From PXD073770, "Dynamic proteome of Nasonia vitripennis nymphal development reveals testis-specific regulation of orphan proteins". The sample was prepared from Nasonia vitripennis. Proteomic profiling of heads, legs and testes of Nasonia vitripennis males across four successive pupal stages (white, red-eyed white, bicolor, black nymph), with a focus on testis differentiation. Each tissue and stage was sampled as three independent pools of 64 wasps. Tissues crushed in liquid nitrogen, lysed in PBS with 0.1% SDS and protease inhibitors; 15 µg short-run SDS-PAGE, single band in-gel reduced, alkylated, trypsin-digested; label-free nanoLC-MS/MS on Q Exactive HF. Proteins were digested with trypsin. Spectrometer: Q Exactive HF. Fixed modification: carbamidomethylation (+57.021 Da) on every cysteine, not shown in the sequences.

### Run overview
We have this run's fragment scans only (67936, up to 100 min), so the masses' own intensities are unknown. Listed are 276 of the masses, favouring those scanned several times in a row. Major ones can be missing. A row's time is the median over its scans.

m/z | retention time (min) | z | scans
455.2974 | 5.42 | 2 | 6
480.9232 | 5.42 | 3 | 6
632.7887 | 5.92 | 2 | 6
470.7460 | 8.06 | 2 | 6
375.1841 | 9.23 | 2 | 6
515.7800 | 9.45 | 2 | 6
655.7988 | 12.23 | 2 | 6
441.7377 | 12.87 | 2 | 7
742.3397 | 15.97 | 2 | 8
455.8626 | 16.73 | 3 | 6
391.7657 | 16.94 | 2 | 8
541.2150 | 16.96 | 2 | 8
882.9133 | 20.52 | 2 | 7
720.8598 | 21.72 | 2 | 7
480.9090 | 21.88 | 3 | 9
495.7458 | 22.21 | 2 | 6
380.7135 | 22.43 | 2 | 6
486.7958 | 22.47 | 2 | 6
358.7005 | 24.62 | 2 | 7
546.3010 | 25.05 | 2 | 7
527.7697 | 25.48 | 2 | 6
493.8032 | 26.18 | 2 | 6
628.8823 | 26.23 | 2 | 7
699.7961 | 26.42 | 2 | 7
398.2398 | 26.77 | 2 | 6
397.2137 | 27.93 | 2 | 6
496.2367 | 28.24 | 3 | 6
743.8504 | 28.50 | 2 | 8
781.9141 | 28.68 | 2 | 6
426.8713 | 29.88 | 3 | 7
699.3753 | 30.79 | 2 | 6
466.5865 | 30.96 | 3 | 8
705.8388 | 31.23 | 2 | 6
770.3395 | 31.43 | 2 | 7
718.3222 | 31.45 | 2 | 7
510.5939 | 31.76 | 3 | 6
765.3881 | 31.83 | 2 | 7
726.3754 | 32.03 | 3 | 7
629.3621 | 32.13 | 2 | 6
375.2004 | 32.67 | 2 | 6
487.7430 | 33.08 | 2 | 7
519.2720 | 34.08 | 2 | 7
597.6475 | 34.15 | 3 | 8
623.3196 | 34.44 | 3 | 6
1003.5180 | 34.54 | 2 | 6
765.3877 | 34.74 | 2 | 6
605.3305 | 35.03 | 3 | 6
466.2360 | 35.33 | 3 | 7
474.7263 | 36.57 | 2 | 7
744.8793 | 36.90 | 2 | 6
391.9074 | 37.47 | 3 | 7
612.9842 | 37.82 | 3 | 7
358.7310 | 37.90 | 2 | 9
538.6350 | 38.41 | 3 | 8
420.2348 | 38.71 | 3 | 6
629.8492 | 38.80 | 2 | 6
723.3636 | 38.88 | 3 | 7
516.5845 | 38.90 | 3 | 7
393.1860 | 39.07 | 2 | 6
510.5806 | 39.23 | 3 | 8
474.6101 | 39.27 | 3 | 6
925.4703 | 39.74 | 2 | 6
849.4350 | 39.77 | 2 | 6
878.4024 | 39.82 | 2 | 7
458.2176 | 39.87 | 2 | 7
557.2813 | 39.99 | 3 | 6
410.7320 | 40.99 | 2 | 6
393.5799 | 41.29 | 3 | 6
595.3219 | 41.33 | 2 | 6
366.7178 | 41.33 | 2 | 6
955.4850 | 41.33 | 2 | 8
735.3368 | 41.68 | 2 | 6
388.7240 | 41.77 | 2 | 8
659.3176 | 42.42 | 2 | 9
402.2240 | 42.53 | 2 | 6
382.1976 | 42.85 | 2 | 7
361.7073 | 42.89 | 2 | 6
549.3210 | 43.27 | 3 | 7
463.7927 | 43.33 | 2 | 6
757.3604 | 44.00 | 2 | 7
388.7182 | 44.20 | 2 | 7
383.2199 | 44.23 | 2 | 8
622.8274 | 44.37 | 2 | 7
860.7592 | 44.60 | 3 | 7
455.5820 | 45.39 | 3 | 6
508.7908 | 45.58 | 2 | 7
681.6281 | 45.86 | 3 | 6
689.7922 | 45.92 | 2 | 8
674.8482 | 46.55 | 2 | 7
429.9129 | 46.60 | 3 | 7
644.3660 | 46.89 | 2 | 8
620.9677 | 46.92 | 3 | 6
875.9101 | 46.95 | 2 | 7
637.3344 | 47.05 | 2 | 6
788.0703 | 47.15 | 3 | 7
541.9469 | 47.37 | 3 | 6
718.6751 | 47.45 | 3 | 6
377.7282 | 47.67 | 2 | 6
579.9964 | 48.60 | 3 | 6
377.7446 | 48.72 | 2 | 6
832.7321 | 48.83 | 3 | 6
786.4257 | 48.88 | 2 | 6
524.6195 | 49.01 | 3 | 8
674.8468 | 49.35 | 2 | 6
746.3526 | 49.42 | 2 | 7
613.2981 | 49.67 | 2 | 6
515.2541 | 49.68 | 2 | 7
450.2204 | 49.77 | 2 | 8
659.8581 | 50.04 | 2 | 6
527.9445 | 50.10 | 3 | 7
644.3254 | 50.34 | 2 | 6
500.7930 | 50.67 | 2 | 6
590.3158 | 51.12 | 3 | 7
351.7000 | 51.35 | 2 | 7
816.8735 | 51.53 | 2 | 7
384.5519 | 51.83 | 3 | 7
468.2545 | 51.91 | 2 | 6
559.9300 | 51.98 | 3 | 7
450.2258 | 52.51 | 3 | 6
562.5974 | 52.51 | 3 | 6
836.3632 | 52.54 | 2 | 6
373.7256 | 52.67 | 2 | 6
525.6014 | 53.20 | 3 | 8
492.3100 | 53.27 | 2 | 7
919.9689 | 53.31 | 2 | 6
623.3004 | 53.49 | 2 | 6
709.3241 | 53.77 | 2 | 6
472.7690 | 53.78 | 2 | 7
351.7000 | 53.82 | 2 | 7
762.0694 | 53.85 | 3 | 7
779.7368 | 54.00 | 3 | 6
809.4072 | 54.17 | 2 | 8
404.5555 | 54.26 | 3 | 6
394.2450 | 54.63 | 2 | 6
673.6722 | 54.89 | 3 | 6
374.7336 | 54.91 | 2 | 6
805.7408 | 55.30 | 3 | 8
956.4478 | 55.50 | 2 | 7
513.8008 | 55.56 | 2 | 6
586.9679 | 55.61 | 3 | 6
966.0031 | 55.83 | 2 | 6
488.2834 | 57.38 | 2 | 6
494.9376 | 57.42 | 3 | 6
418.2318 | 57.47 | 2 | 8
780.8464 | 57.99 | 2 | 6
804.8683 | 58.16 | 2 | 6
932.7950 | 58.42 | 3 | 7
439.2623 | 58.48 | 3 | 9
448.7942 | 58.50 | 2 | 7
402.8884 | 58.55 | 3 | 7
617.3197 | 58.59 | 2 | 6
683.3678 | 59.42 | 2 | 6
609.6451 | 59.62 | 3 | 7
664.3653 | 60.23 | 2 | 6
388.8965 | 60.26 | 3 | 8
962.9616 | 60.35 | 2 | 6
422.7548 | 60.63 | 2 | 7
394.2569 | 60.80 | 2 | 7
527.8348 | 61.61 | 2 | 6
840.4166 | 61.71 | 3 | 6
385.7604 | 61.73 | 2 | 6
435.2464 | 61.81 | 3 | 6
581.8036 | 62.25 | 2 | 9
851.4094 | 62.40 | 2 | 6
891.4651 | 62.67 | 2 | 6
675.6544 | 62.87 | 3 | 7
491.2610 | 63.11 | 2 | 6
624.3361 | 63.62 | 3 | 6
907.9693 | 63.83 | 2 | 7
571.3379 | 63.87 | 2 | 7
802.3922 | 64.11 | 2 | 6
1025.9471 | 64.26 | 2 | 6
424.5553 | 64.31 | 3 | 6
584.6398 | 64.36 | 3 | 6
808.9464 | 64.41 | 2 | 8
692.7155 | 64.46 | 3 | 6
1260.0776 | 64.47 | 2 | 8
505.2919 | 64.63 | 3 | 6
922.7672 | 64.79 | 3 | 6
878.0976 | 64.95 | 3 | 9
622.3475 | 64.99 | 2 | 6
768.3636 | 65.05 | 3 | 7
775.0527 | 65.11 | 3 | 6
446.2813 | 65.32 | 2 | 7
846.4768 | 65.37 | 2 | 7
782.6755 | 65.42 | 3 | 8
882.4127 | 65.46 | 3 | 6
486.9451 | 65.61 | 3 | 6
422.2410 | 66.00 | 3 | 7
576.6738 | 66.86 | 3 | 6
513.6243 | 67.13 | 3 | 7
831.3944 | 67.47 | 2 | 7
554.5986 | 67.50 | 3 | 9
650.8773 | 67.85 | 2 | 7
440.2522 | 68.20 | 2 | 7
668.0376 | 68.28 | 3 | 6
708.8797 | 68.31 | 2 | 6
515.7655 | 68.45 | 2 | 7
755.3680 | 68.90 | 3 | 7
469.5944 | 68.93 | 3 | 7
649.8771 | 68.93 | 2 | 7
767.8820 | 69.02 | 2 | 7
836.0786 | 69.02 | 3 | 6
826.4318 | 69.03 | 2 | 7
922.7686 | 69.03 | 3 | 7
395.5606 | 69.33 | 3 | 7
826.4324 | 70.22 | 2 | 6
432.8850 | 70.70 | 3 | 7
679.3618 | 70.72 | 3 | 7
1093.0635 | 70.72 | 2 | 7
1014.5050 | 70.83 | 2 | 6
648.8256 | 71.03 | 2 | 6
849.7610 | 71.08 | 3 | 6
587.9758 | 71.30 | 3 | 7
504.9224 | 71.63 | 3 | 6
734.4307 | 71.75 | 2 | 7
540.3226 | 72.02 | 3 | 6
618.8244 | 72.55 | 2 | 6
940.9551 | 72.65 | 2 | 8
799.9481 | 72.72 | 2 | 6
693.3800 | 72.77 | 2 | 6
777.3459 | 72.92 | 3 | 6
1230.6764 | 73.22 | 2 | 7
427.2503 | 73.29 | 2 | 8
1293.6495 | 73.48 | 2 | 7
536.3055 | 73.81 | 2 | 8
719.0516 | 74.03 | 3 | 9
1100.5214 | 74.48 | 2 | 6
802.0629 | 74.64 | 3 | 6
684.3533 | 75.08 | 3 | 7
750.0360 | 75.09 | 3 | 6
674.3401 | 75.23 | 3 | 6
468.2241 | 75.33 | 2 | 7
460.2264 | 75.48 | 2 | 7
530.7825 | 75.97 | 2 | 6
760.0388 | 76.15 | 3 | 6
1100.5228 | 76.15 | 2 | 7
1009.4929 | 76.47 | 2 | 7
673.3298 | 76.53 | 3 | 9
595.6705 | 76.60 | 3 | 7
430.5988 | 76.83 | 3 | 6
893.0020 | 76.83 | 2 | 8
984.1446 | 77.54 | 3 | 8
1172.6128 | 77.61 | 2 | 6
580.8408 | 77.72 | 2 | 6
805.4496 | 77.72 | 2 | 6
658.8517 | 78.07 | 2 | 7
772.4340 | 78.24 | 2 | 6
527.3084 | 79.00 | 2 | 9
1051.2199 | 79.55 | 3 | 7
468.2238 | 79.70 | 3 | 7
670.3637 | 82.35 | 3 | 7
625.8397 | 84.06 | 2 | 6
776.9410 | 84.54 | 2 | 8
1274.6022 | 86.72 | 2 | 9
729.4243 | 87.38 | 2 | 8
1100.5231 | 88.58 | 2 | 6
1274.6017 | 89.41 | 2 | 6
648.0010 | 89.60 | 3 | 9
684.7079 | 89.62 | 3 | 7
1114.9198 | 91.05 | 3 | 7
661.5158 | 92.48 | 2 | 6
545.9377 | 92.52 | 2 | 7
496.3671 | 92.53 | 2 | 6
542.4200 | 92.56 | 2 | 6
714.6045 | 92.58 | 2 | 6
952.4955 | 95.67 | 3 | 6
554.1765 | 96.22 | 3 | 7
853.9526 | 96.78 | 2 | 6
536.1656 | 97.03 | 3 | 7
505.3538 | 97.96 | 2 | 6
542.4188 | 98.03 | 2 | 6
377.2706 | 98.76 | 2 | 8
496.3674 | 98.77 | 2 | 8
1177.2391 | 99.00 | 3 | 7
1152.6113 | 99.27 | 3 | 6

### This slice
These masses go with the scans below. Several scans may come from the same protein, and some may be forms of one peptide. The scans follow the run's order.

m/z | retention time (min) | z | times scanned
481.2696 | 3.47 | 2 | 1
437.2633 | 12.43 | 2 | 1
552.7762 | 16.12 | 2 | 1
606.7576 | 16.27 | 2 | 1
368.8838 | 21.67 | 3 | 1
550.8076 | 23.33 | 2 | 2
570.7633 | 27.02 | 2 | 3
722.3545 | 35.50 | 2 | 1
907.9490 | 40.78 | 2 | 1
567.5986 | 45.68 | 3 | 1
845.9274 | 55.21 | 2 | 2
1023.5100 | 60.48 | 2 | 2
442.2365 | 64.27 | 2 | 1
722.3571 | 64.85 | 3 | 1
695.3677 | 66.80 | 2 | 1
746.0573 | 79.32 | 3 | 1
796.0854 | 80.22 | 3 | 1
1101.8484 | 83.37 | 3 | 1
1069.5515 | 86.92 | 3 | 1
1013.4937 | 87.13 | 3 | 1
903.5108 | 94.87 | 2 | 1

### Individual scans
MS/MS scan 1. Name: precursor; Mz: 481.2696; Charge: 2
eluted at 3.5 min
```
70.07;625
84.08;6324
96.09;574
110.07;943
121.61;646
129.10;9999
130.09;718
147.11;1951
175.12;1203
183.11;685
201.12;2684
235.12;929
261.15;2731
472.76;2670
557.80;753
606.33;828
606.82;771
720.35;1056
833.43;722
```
Possible sequences:
  KIKDTDNK (90%)
From: VOC domain-containing protein (100120111, A0A7M7GCU7)
Matched peaks:
- K-NH3 immonium, 84.08
- y(1)-H2O, 129.10
- y(1)-NH3, 130.09
- y(1), 147.11
- y(2), 261.15
- prec-NH3++, 472.76
- y(6), 720.35
- y(7), 833.43

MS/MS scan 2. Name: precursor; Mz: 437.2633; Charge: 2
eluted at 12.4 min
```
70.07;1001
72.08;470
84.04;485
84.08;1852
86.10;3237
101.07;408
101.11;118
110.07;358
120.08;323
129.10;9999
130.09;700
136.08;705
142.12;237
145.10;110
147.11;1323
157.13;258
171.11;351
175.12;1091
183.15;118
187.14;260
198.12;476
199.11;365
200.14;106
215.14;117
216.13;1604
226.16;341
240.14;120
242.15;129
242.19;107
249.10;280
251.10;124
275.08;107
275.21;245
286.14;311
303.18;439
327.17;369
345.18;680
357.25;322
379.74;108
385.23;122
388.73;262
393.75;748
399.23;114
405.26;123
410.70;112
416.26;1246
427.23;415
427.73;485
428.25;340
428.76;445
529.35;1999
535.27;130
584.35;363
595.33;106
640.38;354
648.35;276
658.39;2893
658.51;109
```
Possible sequences:
  SKEIIQR (99%)
From: VOC domain-containing protein (100120111, A0A7M7GCU7)
Matched peaks:
- E-H2O immonium, 84.04
- K-NH3 immonium, 84.08
- L/I immonium, 86.10
- Q immonium, 101.07
- K immonium, 101.11
- y(1), 175.12
- b(2)-H2O, 198.12
- b(2)-NH3, 199.11
- b(2), 216.13
- y(2), 303.18
- b(3)-H2O, 327.17
- b(3), 345.18
- y(6)-NH3++, 385.23
- y(6)++, 393.75
- y(3), 416.26
- y(4), 529.35
- y(5)-H2O, 640.38
- y(5), 658.39

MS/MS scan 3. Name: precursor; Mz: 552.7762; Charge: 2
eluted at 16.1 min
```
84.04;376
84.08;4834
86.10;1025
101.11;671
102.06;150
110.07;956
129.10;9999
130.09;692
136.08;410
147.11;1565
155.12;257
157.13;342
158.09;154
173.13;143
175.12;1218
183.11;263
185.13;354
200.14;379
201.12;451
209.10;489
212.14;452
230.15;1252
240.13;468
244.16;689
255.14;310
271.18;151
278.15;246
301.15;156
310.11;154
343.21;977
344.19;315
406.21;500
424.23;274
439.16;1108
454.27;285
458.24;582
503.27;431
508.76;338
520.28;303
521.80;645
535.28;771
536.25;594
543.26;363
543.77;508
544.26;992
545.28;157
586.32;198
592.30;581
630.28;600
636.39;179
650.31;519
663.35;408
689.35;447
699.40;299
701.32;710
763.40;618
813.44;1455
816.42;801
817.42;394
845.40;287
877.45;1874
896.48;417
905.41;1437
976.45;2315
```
Possible sequences:
  KCDNVELAR (80%)
From: P-type Ca(2+) transporter (A0A7M7QJ04), if the peptide is right
Matched peaks:
- E-H2O immonium, 84.04
- K-NH3 immonium, 84.08
- L/I immonium, 86.10
- a(1), 101.11
- E immonium, 102.06
- y(1)-NH3, 158.09
- y(1), 175.12
- prec-H2O++, 543.77
- prec-NH3++, 544.26
- y(7), 816.42
- y(8), 976.45

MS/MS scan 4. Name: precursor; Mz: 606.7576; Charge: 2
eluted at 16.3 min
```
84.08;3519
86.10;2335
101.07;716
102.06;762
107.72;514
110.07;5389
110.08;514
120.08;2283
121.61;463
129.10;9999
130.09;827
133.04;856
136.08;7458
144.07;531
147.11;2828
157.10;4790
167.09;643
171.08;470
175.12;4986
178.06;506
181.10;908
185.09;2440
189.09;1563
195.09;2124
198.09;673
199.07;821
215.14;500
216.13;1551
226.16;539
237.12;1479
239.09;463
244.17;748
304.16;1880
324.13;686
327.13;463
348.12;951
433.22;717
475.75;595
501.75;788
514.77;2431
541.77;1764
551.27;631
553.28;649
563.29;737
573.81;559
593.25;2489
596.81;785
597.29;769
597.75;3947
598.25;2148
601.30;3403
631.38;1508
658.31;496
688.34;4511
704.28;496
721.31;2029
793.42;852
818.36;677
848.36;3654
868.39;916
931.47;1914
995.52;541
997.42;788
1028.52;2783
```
Possible sequences:
  QSEFQCSNGR (95%)
From: CUB domain-containing protein (A0A7M7J1I4)
Matched peaks:
- a(1), 101.07
- E immonium, 102.06
- F immonium, 120.08
- C(cam) immonium, 133.04
- y(1), 175.12
- b(2)-H2O, 198.09
- b(2)-NH3, 199.07
- b(3)-H2O, 327.13
- y(4), 433.22
- y(5), 593.25
- prec-H2O++, 597.75
- y(6)-NH3, 704.28
- y(6), 721.31
- y(8), 997.42

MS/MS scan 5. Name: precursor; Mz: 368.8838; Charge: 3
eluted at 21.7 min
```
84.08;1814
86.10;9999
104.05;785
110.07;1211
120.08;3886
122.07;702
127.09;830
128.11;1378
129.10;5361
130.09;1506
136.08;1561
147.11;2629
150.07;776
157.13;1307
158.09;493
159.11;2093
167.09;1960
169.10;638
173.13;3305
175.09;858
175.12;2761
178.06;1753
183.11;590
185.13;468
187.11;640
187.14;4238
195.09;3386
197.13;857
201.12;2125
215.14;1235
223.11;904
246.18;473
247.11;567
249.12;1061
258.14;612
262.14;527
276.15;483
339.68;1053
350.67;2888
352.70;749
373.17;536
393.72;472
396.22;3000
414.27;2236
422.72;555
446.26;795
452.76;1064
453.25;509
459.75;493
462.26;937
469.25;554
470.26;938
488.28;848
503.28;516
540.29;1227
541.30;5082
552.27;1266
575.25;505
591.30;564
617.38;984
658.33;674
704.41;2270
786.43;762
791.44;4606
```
Possible sequences:
  VTLSSSNLKR (99%)
From: VOC domain-containing protein (100120111, A0A7M7GCU7)
Matched peaks:
- K-NH3 immonium, 84.08
- L/I immonium, 86.10
- y(1)-NH3, 158.09
- a(2), 173.13
- y(1), 175.12
- b(2)-H2O, 183.11
- b(2), 201.12
- y(6)++, 352.70
- y(7)++, 396.22
- y(8)++, 452.76
- b(5)-H2O, 470.26
- y(9)++, 503.28
- y(5), 617.38
- y(6), 704.41
- y(7), 791.44

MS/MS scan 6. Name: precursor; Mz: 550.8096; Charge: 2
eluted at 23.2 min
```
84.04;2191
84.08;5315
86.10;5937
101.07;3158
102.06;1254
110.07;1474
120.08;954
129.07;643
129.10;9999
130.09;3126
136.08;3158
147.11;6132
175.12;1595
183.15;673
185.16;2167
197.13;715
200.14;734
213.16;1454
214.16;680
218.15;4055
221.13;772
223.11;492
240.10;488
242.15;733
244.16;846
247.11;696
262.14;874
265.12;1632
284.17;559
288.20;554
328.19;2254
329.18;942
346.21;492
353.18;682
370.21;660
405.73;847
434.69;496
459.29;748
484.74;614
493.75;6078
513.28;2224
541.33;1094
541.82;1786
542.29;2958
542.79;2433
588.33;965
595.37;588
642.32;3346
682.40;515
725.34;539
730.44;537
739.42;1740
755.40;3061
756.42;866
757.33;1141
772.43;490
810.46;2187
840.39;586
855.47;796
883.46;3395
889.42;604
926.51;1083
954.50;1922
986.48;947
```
Possible sequences:
  NELREIQAK (90%)
From: non-specific protein-tyrosine kinase (A0A7M7M7S7)
Matched peaks:
- E-H2O immonium, 84.04
- K-NH3 immonium, 84.08
- L/I immonium, 86.10
- Q immonium, 101.07
- E immonium, 102.06
- y(1)-H2O, 129.10
- y(1)-NH3, 130.09
- y(1), 147.11
- y(2)-H2O, 200.14
- y(2), 218.15
- a(3), 329.18
- y(3), 346.21
- y(4), 459.29
- b(4), 513.28
- prec-NH3++, 542.29
- y(5), 588.33
- b(5), 642.32
- b(6), 755.40
- a(7), 855.47
- b(7), 883.46
- a(8), 926.51
- b(8), 954.50

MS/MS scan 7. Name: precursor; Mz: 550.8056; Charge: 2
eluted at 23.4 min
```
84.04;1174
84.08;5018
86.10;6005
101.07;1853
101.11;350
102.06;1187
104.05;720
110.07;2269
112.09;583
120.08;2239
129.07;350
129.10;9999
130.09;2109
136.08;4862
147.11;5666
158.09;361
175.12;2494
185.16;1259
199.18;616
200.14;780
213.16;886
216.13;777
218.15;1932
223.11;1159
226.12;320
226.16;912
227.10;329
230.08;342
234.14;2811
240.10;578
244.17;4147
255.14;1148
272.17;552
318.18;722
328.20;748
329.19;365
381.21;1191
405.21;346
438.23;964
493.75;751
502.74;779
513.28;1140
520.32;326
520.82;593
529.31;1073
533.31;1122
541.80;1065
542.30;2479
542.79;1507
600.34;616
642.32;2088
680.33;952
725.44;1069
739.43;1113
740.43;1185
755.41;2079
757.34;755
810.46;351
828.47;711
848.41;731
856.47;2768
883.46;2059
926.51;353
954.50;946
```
The same precursor as scan 6 and at about the same time. Shared peaks include scan 6's b(4), b(5), b(6), b(7), b(8), y(1) and y(2).
Possible sequences:
  NELREIQAK (98%)
From: non-specific protein-tyrosine kinase (A0A7M7M7S7)
Matched peaks:
- E-H2O immonium, 84.04
- K-NH3 immonium, 84.08
- L/I immonium, 86.10
- Q immonium, 101.07
- K immonium, 101.11
- E immonium, 102.06
- R-NH3 immonium, 112.09
- y(1)-H2O, 129.10
- y(1)-NH3, 130.09
- y(1), 147.11
- y(2)-H2O, 200.14
- y(2), 218.15
- y(3)-H2O, 328.20
- a(3), 329.19
- b(4), 513.28
- prec-H2O++, 541.80
- prec-NH3++, 542.30
- b(5), 642.32
- b(6), 755.41
- b(7), 883.46
- a(8), 926.51
- b(8), 954.50

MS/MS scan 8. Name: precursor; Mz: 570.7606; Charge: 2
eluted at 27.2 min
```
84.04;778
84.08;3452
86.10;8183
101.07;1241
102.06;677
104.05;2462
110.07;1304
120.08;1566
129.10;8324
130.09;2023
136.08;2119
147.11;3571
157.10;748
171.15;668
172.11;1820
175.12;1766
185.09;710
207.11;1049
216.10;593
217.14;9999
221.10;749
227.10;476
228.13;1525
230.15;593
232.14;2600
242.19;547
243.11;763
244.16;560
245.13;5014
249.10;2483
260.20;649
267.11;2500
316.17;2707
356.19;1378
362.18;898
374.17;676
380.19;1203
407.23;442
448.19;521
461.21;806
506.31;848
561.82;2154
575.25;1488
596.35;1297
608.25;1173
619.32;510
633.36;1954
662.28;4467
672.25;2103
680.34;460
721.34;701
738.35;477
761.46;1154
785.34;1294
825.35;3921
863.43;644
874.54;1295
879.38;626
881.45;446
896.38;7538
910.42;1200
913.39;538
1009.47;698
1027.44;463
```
Possible sequences:
  MLAYSNGGDGR (99%)
From: Contactin (A0A7M7Q6K3)
Matched peaks:
- L/I immonium, 86.10
- M immonium, 104.05
- Y immonium, 136.08
- y(1), 175.12
- a(2), 217.14
- y(2), 232.14
- b(2), 245.13
- b(3), 316.17
- y(5), 461.21
- y(6), 575.25
- y(7), 662.28
- y(8), 825.35
- y(9), 896.38
- y(10), 1009.47
Further peaks fit a co-eluting peptide: EHLKPEFIK, 2+, precursor 570.82. Ions: y(1) 147.11, y(2) 260.20, b(2) 267.11, b(3) 380.19, y(5) 633.36, y(6) 761.46, y(7) 874.54, b(7) 881.45

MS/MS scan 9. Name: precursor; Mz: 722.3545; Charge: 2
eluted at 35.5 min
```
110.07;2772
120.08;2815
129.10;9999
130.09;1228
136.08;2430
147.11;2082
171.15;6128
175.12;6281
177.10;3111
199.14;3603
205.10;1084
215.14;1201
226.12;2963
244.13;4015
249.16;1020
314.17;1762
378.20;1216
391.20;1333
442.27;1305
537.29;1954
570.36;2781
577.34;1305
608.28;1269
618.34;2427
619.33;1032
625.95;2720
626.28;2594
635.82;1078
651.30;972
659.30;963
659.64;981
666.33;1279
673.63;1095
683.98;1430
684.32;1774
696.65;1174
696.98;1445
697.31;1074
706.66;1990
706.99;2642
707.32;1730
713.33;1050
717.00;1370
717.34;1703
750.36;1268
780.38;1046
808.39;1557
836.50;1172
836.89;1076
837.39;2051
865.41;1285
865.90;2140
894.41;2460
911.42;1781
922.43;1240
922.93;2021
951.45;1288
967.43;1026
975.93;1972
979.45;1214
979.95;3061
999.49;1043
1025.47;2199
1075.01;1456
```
Possible sequences: none found

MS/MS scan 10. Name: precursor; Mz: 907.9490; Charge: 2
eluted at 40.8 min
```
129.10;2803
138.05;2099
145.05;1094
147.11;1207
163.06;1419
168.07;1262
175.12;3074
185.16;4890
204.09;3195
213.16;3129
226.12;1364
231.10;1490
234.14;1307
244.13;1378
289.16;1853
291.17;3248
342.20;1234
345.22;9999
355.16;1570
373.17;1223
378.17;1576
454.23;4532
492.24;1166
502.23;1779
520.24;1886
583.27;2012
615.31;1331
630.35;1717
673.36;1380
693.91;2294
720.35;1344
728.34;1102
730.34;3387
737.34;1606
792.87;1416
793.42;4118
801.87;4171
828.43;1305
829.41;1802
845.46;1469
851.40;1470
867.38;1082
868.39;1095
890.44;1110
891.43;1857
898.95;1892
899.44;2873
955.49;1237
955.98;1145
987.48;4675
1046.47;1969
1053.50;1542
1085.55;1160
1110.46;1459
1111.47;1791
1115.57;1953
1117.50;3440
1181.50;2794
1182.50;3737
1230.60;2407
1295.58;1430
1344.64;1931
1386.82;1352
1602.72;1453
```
Possible sequences:
  LVEENDKSAVFEYGSK (90%)
From: VOC domain-containing protein (100120111, A0A7M7GCU7)
Matched peaks:
- y(1)-H2O, 129.10
- y(1), 147.11
- a(2), 185.16
- b(2), 213.16
- y(2), 234.14
- int. DK, 244.13
- y(3), 291.17
- b(3), 342.20
- y(4), 454.23
- y(5), 583.27
- y(13)-H2O++, 728.34
- y(6), 730.34
- y(13)++, 737.34
- y(14)++, 801.87
- y(7), 829.41
- y(15)++, 851.40
- y(9), 987.48
- b(10), 1085.55
- y(10), 1115.57
- y(11), 1230.60
- y(12), 1344.64
- y(14), 1602.72

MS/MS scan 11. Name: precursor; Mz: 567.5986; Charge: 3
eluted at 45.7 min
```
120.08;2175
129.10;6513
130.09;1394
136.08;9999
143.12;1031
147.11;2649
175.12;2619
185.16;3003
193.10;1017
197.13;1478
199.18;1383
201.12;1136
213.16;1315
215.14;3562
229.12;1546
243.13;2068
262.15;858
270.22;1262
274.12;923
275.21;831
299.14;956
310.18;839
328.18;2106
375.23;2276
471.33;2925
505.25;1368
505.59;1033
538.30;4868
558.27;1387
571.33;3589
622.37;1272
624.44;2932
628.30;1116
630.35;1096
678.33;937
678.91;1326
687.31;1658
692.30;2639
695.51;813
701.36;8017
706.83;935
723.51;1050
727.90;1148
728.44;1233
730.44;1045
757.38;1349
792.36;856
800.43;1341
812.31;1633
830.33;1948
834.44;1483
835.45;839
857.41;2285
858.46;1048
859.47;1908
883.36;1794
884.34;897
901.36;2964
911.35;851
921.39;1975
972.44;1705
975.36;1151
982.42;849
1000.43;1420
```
Possible sequences:
  ENGREEDAVYYLSR (99%)
From: Contactin (A0A7M7Q6K3)
Matched peaks:
- Y immonium, 136.08
- y(1), 175.12
- y(2), 262.15
- y(3), 375.23
- y(4), 538.30
- y(9)++, 558.27
- y(5), 701.36
- y(6), 800.43
- b(7)-H2O, 812.31
- b(7), 830.33
- b(8)-H2O, 883.36
- b(8)-NH3, 884.34
- b(8), 901.36
- a(9), 972.44
- b(9)-H2O, 982.42
- b(9), 1000.43

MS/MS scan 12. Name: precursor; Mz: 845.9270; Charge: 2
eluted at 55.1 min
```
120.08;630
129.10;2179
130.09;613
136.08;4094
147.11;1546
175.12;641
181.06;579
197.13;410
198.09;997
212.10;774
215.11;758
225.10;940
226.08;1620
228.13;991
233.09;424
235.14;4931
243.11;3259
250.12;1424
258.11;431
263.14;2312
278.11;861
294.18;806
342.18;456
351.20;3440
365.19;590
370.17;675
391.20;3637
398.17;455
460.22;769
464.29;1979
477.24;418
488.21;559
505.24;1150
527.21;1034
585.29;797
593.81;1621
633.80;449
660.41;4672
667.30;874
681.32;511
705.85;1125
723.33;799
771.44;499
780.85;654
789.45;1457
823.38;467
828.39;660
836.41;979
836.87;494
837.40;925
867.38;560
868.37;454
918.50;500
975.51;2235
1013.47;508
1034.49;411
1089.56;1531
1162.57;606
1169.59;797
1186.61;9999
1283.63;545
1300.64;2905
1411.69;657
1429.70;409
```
Possible sequences:
  YVQNPNGEEPVIGFK (99%)
From: Contactin (A0A7M7Q6K3)
Matched peaks:
- F immonium, 120.08
- y(1)-H2O, 129.10
- y(1)-NH3, 130.09
- Y immonium, 136.08
- y(1), 147.11
- int. PV, 197.13
- int. NP, 212.10
- int. QN-CO, 215.11
- int. VQ, 228.13
- a(2), 235.14
- int. QN, 243.11
- b(2), 263.14
- y(2), 294.18
- int. VQN, 342.18
- y(3), 351.20
- b(3), 391.20
- int. PNGE, 398.17
- y(4), 464.29
- a(4), 477.24
- b(4)-NH3, 488.21
- b(4), 505.24
- int. PNGEE, 527.21
- y(11)-NH3++, 585.29
- y(11)++, 593.81
- y(6), 660.41
- y(13)-H2O++, 705.85
- y(7)-H2O, 771.44
- y(7), 789.45
- y(8), 918.50
- y(9), 975.51
- y(10), 1089.56
- y(11)-NH3, 1169.59
- y(11), 1186.61
- y(12)-NH3, 1283.63
- y(12), 1300.64
- y(13)-NH3, 1411.69

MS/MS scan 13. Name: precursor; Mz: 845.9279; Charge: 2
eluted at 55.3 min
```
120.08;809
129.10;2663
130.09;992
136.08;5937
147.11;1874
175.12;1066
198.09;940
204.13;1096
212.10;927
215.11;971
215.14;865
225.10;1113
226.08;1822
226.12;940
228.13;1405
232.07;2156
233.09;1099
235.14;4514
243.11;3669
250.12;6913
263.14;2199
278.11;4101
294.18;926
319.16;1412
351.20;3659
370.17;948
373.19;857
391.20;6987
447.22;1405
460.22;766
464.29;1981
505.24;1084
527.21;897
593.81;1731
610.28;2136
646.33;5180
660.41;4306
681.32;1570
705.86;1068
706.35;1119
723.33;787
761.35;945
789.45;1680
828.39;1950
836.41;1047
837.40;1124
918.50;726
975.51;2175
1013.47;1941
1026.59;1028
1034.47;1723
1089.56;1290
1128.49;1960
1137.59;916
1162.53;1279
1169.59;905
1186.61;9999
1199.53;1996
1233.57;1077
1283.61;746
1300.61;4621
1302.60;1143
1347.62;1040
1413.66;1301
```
The same precursor as scan 12 and at about the same time. Shared peaks include that scan's y(4), y(6), y(7), y(8), y(9), y(10), y(11) and y(11)++.
Possible sequences:
  YVQNPNGEEPVIGFK (99%)
From: Contactin (A0A7M7Q6K3)
Matched peaks:
- F immonium, 120.08
- y(1)-H2O, 129.10
- y(1)-NH3, 130.09
- Y immonium, 136.08
- y(1), 147.11
- int. NP, 212.10
- int. QN-CO, 215.11
- int. VQ, 228.13
- a(2), 235.14
- int. QN, 243.11
- b(2), 263.14
- y(2), 294.18
- y(3), 351.20
- b(3)-H2O, 373.19
- b(3), 391.20
- y(4), 464.29
- b(4), 505.24
- int. PNGEE, 527.21
- y(11)++, 593.81
- y(6), 660.41
- y(13)-H2O++, 705.86
- y(13)-NH3++, 706.35
- y(7), 789.45
- prec-NH3++, 837.40
- y(8), 918.50
- y(9), 975.51
- y(10), 1089.56
- b(10), 1128.49
- y(11)-NH3, 1169.59
- y(11), 1186.61
- y(12)-NH3, 1283.61

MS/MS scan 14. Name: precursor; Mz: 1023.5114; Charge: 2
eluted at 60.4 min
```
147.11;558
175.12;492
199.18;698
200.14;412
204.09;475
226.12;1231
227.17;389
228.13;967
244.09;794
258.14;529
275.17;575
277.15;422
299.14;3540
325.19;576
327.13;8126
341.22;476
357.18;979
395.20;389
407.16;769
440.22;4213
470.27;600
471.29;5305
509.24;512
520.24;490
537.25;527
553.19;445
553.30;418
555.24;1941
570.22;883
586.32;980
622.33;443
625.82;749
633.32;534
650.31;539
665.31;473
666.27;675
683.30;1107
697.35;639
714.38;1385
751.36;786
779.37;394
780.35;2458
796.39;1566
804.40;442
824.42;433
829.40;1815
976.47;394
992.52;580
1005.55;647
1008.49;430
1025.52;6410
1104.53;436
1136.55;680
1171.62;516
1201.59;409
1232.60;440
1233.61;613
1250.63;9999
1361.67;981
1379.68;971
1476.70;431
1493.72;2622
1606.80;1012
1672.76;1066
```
Possible sequences:
  YYIINEPQPVDQDPVQK (99%)
From: VOC domain-containing protein (100120111, A0A7M7GCU7)
Matched peaks:
- y(1), 147.11
- int. II-CO, 199.18
- int. IN-CO, 200.14
- int. PQ, 226.12
- int. II, 227.17
- int. IN, 228.13
- int. NE, 244.09
- y(2)-NH3, 258.14
- y(2), 275.17
- int. YI, 277.15
- a(2), 299.14
- int. QPV, 325.19
- b(2), 327.13
- int. IIN, 341.22
- int. INE, 357.18
- b(3), 440.22
- y(4), 471.29
- b(4), 553.30
- int. PVDQD, 555.24
- y(5), 586.32
- y(11)++, 625.82
- b(5)-NH3, 650.31
- y(6)-NH3, 697.35
- y(6), 714.38
- b(6), 796.39
- y(7), 829.40
- y(9)-NH3, 1008.49
- y(9), 1025.52
- y(10)-NH3, 1136.55
- y(11)-NH3, 1233.61
- y(11), 1250.63
- y(12)-H2O, 1361.67
- y(12), 1379.68
- y(13)-NH3, 1476.70
- y(13), 1493.72
- y(14), 1606.80

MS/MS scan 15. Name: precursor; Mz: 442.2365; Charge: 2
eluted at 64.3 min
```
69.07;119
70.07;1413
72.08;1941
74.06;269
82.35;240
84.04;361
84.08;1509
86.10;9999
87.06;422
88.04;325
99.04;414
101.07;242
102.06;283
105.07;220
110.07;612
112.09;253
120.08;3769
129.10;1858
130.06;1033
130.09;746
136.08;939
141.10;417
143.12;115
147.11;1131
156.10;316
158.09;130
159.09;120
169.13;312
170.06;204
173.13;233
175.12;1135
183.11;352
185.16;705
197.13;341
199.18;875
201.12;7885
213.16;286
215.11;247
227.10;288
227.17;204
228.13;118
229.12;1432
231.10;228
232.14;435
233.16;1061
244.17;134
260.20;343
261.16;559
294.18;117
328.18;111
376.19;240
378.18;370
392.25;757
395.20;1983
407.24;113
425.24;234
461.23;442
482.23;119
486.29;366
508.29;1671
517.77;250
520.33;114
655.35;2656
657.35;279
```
Possible sequences:
  DLFLYGR (50%)
  DIFLYGR (50%)
The sequence fits with Ile and with Leu.
From: CUB domain-containing protein (A0A7M7J1I4)
Matched peaks, assuming the first:
- L/I immonium, 86.10
- a(1), 88.04
- R-NH3 immonium, 112.09
- F immonium, 120.08
- Y immonium, 136.08
- y(1)-NH3, 158.09
- y(1), 175.12
- a(2), 201.12
- y(2)-NH3, 215.11
- b(2), 229.12
- y(2), 232.14
- int. LF-CO, 233.16
- int. LF, 261.16
- y(5)++, 328.18
- b(3), 376.19
- y(3)-NH3, 378.18
- y(3), 395.20
- y(4), 508.29
- y(5), 655.35

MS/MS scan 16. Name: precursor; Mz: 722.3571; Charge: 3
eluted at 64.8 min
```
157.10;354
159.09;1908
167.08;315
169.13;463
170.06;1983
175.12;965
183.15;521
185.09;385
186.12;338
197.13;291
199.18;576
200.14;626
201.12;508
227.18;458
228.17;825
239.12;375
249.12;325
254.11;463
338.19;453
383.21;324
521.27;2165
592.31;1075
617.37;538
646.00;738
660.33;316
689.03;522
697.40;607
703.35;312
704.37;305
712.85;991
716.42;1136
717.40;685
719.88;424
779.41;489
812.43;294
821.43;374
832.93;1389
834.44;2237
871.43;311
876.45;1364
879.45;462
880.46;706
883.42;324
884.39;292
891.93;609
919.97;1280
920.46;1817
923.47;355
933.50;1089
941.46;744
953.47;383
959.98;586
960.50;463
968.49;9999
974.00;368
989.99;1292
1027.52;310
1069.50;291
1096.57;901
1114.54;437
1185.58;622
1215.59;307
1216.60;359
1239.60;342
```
Possible sequences:
  WPVEEQDGKYVLEAPGGYK (99%)
From: VOC domain-containing protein (100120111, A0A7M7GCU7)
Matched peaks:
- W immonium, 159.09
- b(3), 383.21
- y(5), 521.27
- y(6), 592.31
- y(18)+++, 660.33
- y(8), 834.44
- b(15)++, 871.43
- y(16)-NH3++, 883.42
- b(7), 884.39
- y(16)++, 891.93
- y(9), 933.50
- y(17)++, 941.46
- y(18)++, 989.99
- b(9), 1069.50
- y(10), 1096.57

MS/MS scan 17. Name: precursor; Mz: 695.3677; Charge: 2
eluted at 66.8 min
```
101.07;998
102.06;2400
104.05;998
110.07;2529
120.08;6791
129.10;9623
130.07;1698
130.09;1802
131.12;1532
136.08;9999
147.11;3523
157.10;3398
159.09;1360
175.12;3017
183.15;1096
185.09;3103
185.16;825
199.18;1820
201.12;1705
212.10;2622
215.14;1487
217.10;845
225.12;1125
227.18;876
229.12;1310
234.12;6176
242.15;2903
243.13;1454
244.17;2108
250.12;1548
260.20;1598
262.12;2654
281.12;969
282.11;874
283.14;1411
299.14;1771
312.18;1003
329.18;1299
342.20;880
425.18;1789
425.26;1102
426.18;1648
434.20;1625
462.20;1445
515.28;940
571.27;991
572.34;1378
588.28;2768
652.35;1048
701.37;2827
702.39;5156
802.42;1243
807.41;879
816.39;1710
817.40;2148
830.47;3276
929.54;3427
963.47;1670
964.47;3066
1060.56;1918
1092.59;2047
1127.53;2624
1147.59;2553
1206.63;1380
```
Possible sequences:
  LQSPNFPGLYPR with an M+1 precursor (40%)
From: CUB domain-containing protein (A0A7M7J1I4), if the peptide is right
Matched peaks:
- Q immonium, 101.07
- F immonium, 120.08
- Y immonium, 136.08
- y(1), 175.12
- b(2)-NH3, 225.12
- b(2), 242.15
- int. SPN-H2O, 281.12
- int. SPN, 299.14
- b(3), 329.18
- y(6), 702.39
- y(9), 1060.56
- y(10), 1147.59

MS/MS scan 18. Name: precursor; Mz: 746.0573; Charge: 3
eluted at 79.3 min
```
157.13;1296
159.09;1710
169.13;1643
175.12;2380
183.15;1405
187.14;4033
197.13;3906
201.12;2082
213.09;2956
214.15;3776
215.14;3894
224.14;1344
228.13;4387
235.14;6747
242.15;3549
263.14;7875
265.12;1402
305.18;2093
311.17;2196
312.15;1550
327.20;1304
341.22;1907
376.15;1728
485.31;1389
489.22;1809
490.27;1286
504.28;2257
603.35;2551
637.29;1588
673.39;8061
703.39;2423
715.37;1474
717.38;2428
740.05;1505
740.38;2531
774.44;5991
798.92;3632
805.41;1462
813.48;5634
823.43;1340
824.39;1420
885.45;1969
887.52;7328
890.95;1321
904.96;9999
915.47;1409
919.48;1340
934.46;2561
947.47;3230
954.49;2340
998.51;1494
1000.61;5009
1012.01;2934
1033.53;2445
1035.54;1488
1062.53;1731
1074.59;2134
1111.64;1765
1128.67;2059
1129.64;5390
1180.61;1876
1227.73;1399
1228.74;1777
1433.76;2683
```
Possible sequences:
  QLSVPDYPSEAILDRYIEK (90%)
From: VOC domain-containing protein (100120111, A0A7M7GCU7)
Matched peaks:
- a(2), 214.15
- b(2)-H2O, 224.14
- b(2), 242.15
- b(3)-H2O, 311.17
- b(3)-NH3, 312.15
- int. PDY, 376.15
- y(12)++, 717.38
- prec-H2O+++, 740.05
- prec-NH3+++, 740.38
- y(13)++, 798.92
- y(6), 823.43
- y(15)++, 904.96
- y(7)-NH3, 919.48
- y(16)++, 954.49
- y(12), 1433.76

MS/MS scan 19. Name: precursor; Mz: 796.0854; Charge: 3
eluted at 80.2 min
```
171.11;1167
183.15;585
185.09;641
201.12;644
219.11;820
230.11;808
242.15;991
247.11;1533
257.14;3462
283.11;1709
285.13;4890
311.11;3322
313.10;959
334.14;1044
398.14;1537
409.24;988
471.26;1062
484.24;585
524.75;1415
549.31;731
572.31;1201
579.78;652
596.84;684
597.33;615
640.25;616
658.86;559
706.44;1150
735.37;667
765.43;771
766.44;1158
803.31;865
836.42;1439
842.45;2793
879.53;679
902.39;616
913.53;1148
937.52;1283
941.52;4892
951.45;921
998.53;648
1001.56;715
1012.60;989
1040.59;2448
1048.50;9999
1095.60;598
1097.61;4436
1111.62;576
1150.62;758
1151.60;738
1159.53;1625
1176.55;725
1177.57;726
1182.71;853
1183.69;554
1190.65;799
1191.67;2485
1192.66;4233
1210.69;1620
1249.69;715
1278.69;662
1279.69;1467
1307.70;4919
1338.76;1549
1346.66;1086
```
Possible sequences:
  TTRPWSLVVGLQPDTYYYVK (99%)
From: Contactin (A0A7M7Q6K3)
Matched peaks:
- int. GL, 171.11
- b(2)-H2O, 185.09
- int. SL, 201.12
- int. LQ, 242.15
- y(3), 409.24
- b(8)++, 471.26
- y(8)++, 524.75
- b(10)++, 549.31
- y(4), 572.31
- y(9)-H2O++, 579.78
- y(5), 735.37
- y(6), 836.42
- b(7), 842.45
- b(8), 941.52
- y(7), 951.45
- a(9), 1012.60
- b(9), 1040.59
- y(8), 1048.50
- b(10), 1097.61
- y(9)-NH3, 1159.53
- y(9), 1176.55
- b(11), 1210.69
- b(12), 1338.76
- y(11), 1346.66

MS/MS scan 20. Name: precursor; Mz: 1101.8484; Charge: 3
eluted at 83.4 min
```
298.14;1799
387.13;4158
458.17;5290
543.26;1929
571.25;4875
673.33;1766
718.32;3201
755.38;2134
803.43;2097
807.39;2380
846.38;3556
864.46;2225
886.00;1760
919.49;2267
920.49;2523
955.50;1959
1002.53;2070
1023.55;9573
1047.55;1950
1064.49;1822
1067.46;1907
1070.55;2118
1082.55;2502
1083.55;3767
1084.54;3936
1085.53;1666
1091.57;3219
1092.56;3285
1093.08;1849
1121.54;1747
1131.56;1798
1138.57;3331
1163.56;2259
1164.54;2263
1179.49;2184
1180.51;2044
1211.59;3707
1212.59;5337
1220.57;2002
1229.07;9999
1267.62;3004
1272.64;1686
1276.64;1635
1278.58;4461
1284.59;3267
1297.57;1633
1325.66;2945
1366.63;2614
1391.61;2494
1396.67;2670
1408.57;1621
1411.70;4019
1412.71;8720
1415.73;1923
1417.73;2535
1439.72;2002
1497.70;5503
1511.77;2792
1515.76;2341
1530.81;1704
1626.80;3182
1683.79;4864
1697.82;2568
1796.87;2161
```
Possible sequences:
  QTPYEQCQEMLVIWTEEDPEASIEHLK (90%)
From: Death domain-containing protein (A0A7M7HAC6)
Matched peaks:
- y(9), 1023.55
- y(10)-NH3, 1121.54
- y(10), 1138.57
- y(11), 1267.62
- y(12), 1396.67
- b(11), 1408.57
- y(13), 1497.70
- y(14), 1683.79
- y(15), 1796.87

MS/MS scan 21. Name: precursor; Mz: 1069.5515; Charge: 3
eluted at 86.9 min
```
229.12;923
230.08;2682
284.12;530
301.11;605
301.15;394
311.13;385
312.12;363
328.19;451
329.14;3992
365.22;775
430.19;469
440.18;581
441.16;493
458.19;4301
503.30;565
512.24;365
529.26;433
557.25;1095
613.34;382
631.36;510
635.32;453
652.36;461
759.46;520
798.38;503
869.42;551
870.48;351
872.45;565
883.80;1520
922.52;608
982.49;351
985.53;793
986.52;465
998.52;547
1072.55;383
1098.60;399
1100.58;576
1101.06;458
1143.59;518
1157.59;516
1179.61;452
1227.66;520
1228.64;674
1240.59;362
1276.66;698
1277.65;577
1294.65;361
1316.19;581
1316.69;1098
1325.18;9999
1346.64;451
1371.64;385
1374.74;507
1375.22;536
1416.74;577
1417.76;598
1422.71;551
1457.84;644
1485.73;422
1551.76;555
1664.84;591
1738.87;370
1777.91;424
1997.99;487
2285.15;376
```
Possible sequences: none found
A peptide near this m/z would explain some peaks: NDVEVPPAVSSLGYLLEEEELYKQGLWK, 3+, precursor 1069.22. Ions: b(2) 230.08, b(3) 329.14, b(4) 458.19, y(4) 503.30, b(5) 557.25, y(7) 922.52, y(12) 1551.76

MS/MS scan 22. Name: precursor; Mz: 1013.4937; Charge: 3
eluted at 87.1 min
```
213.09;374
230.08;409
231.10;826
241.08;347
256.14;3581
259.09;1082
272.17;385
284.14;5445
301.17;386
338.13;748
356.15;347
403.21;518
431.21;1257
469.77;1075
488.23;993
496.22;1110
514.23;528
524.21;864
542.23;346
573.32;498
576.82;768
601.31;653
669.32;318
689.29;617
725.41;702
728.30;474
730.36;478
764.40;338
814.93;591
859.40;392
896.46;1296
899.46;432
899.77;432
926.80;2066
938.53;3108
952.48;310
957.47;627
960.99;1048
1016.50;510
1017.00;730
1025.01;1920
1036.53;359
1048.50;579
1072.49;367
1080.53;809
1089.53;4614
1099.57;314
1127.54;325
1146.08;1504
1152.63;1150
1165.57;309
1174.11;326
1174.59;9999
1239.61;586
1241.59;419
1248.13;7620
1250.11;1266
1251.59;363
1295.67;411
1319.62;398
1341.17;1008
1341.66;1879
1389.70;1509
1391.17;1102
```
Possible sequences: unidentified
A peptide near this m/z would explain some peaks: EEPWFGIEQEYTFLDVDGRPLGWPR, 3+, precursor 1012.82. Ions: b(2) 259.09, y(2) 272.17, b(3) 356.15, b(5) 689.29, y(6) 725.41, b(7) 859.40, y(8) 938.53, y(10) 1152.63

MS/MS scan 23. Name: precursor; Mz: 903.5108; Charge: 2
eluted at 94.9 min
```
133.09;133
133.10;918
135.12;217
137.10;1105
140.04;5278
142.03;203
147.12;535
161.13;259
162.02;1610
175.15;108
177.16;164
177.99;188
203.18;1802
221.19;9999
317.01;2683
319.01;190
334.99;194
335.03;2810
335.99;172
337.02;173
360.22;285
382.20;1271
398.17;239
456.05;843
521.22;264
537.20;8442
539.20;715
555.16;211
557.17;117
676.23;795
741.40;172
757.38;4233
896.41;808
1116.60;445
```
Possible sequences:
  KLFDTLPNLLSGVNFK (35%)
From: Protein broad-minded (100678472, A0A7M7LND2), if the peptide is right
Matched peaks: no assignments

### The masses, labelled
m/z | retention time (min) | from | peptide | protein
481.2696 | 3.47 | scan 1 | KIKDTDNK | VOC domain-containing protein (A0A7M7GCU7)
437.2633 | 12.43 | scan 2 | SKEIIQR | VOC domain-containing protein (A0A7M7GCU7)
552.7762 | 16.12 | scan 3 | KCDNVELAR (uncertain) | P-type Ca(2+) transporter (A0A7M7QJ04), if the peptide is right
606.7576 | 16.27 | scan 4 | QSEFQCSNGR | CUB domain-containing protein (A0A7M7J1I4)
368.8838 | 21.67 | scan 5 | VTLSSSNLKR | VOC domain-containing protein (A0A7M7GCU7)
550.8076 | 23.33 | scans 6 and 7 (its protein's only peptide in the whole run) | NELREIQAK | non-specific protein-tyrosine kinase (A0A7M7M7S7) (rests on one peptide)
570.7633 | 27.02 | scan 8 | MLAYSNGGDGR | Contactin (A0A7M7Q6K3)
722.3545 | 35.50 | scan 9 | not assigned | -
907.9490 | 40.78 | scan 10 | LVEENDKSAVFEYGSK | VOC domain-containing protein (A0A7M7GCU7)
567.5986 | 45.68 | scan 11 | ENGREEDAVYYLSR | Contactin (A0A7M7Q6K3)
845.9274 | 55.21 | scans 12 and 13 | YVQNPNGEEPVIGFK | Contactin (A0A7M7Q6K3)
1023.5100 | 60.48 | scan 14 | YYIINEPQPVDQDPVQK | VOC domain-containing protein (A0A7M7GCU7)
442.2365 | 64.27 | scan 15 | DLFLYGR (I or L uncertain) | CUB domain-containing protein (A0A7M7J1I4)
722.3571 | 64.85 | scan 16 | WPVEEQDGKYVLEAPGGYK | VOC domain-containing protein (A0A7M7GCU7)
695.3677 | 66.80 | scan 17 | LQSPNFPGLYPR with an M+1 precursor (only a guess) | CUB domain-containing protein (A0A7M7J1I4), if the peptide is right
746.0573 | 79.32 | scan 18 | QLSVPDYPSEAILDRYIEK | VOC domain-containing protein (A0A7M7GCU7)
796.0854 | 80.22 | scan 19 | TTRPWSLVVGLQPDTYYYVK | Contactin (A0A7M7Q6K3)
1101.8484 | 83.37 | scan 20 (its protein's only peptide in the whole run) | QTPYEQCQEMLVIWTEEDPEASIEHLK | Death domain-containing protein (A0A7M7HAC6) (rests on one peptide)
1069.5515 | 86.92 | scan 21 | not assigned | -
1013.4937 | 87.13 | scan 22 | not assigned | -
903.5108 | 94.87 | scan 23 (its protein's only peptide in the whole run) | KLFDTLPNLLSGVNFK (only a guess) | Protein broad-minded (A0A7M7LND2), if the peptide is right (rests on one peptide)

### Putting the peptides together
- Scans 1, 2, 5, 10, 14, 16 and 18: 7 peptides of VOC domain-containing protein (100120111, A0A7M7GCU7). These scans cover residues 93-99, 105-150, 163-178, 215-222 and 261-279 of its 285 residues.
- Scans 4 and 15: 2 peptides of CUB domain-containing protein (A0A7M7J1I4). These scans cover residues 33-42 and 720-726 of its 1101 residues. Scan 17 may belong here too.
- Scans 8, 11, 12, 13 and 19: 4 peptides of Contactin (A0A7M7Q6K3). These scans cover residues 1035-1068, 1116-1130 and 1170-1180 of its 1223 residues.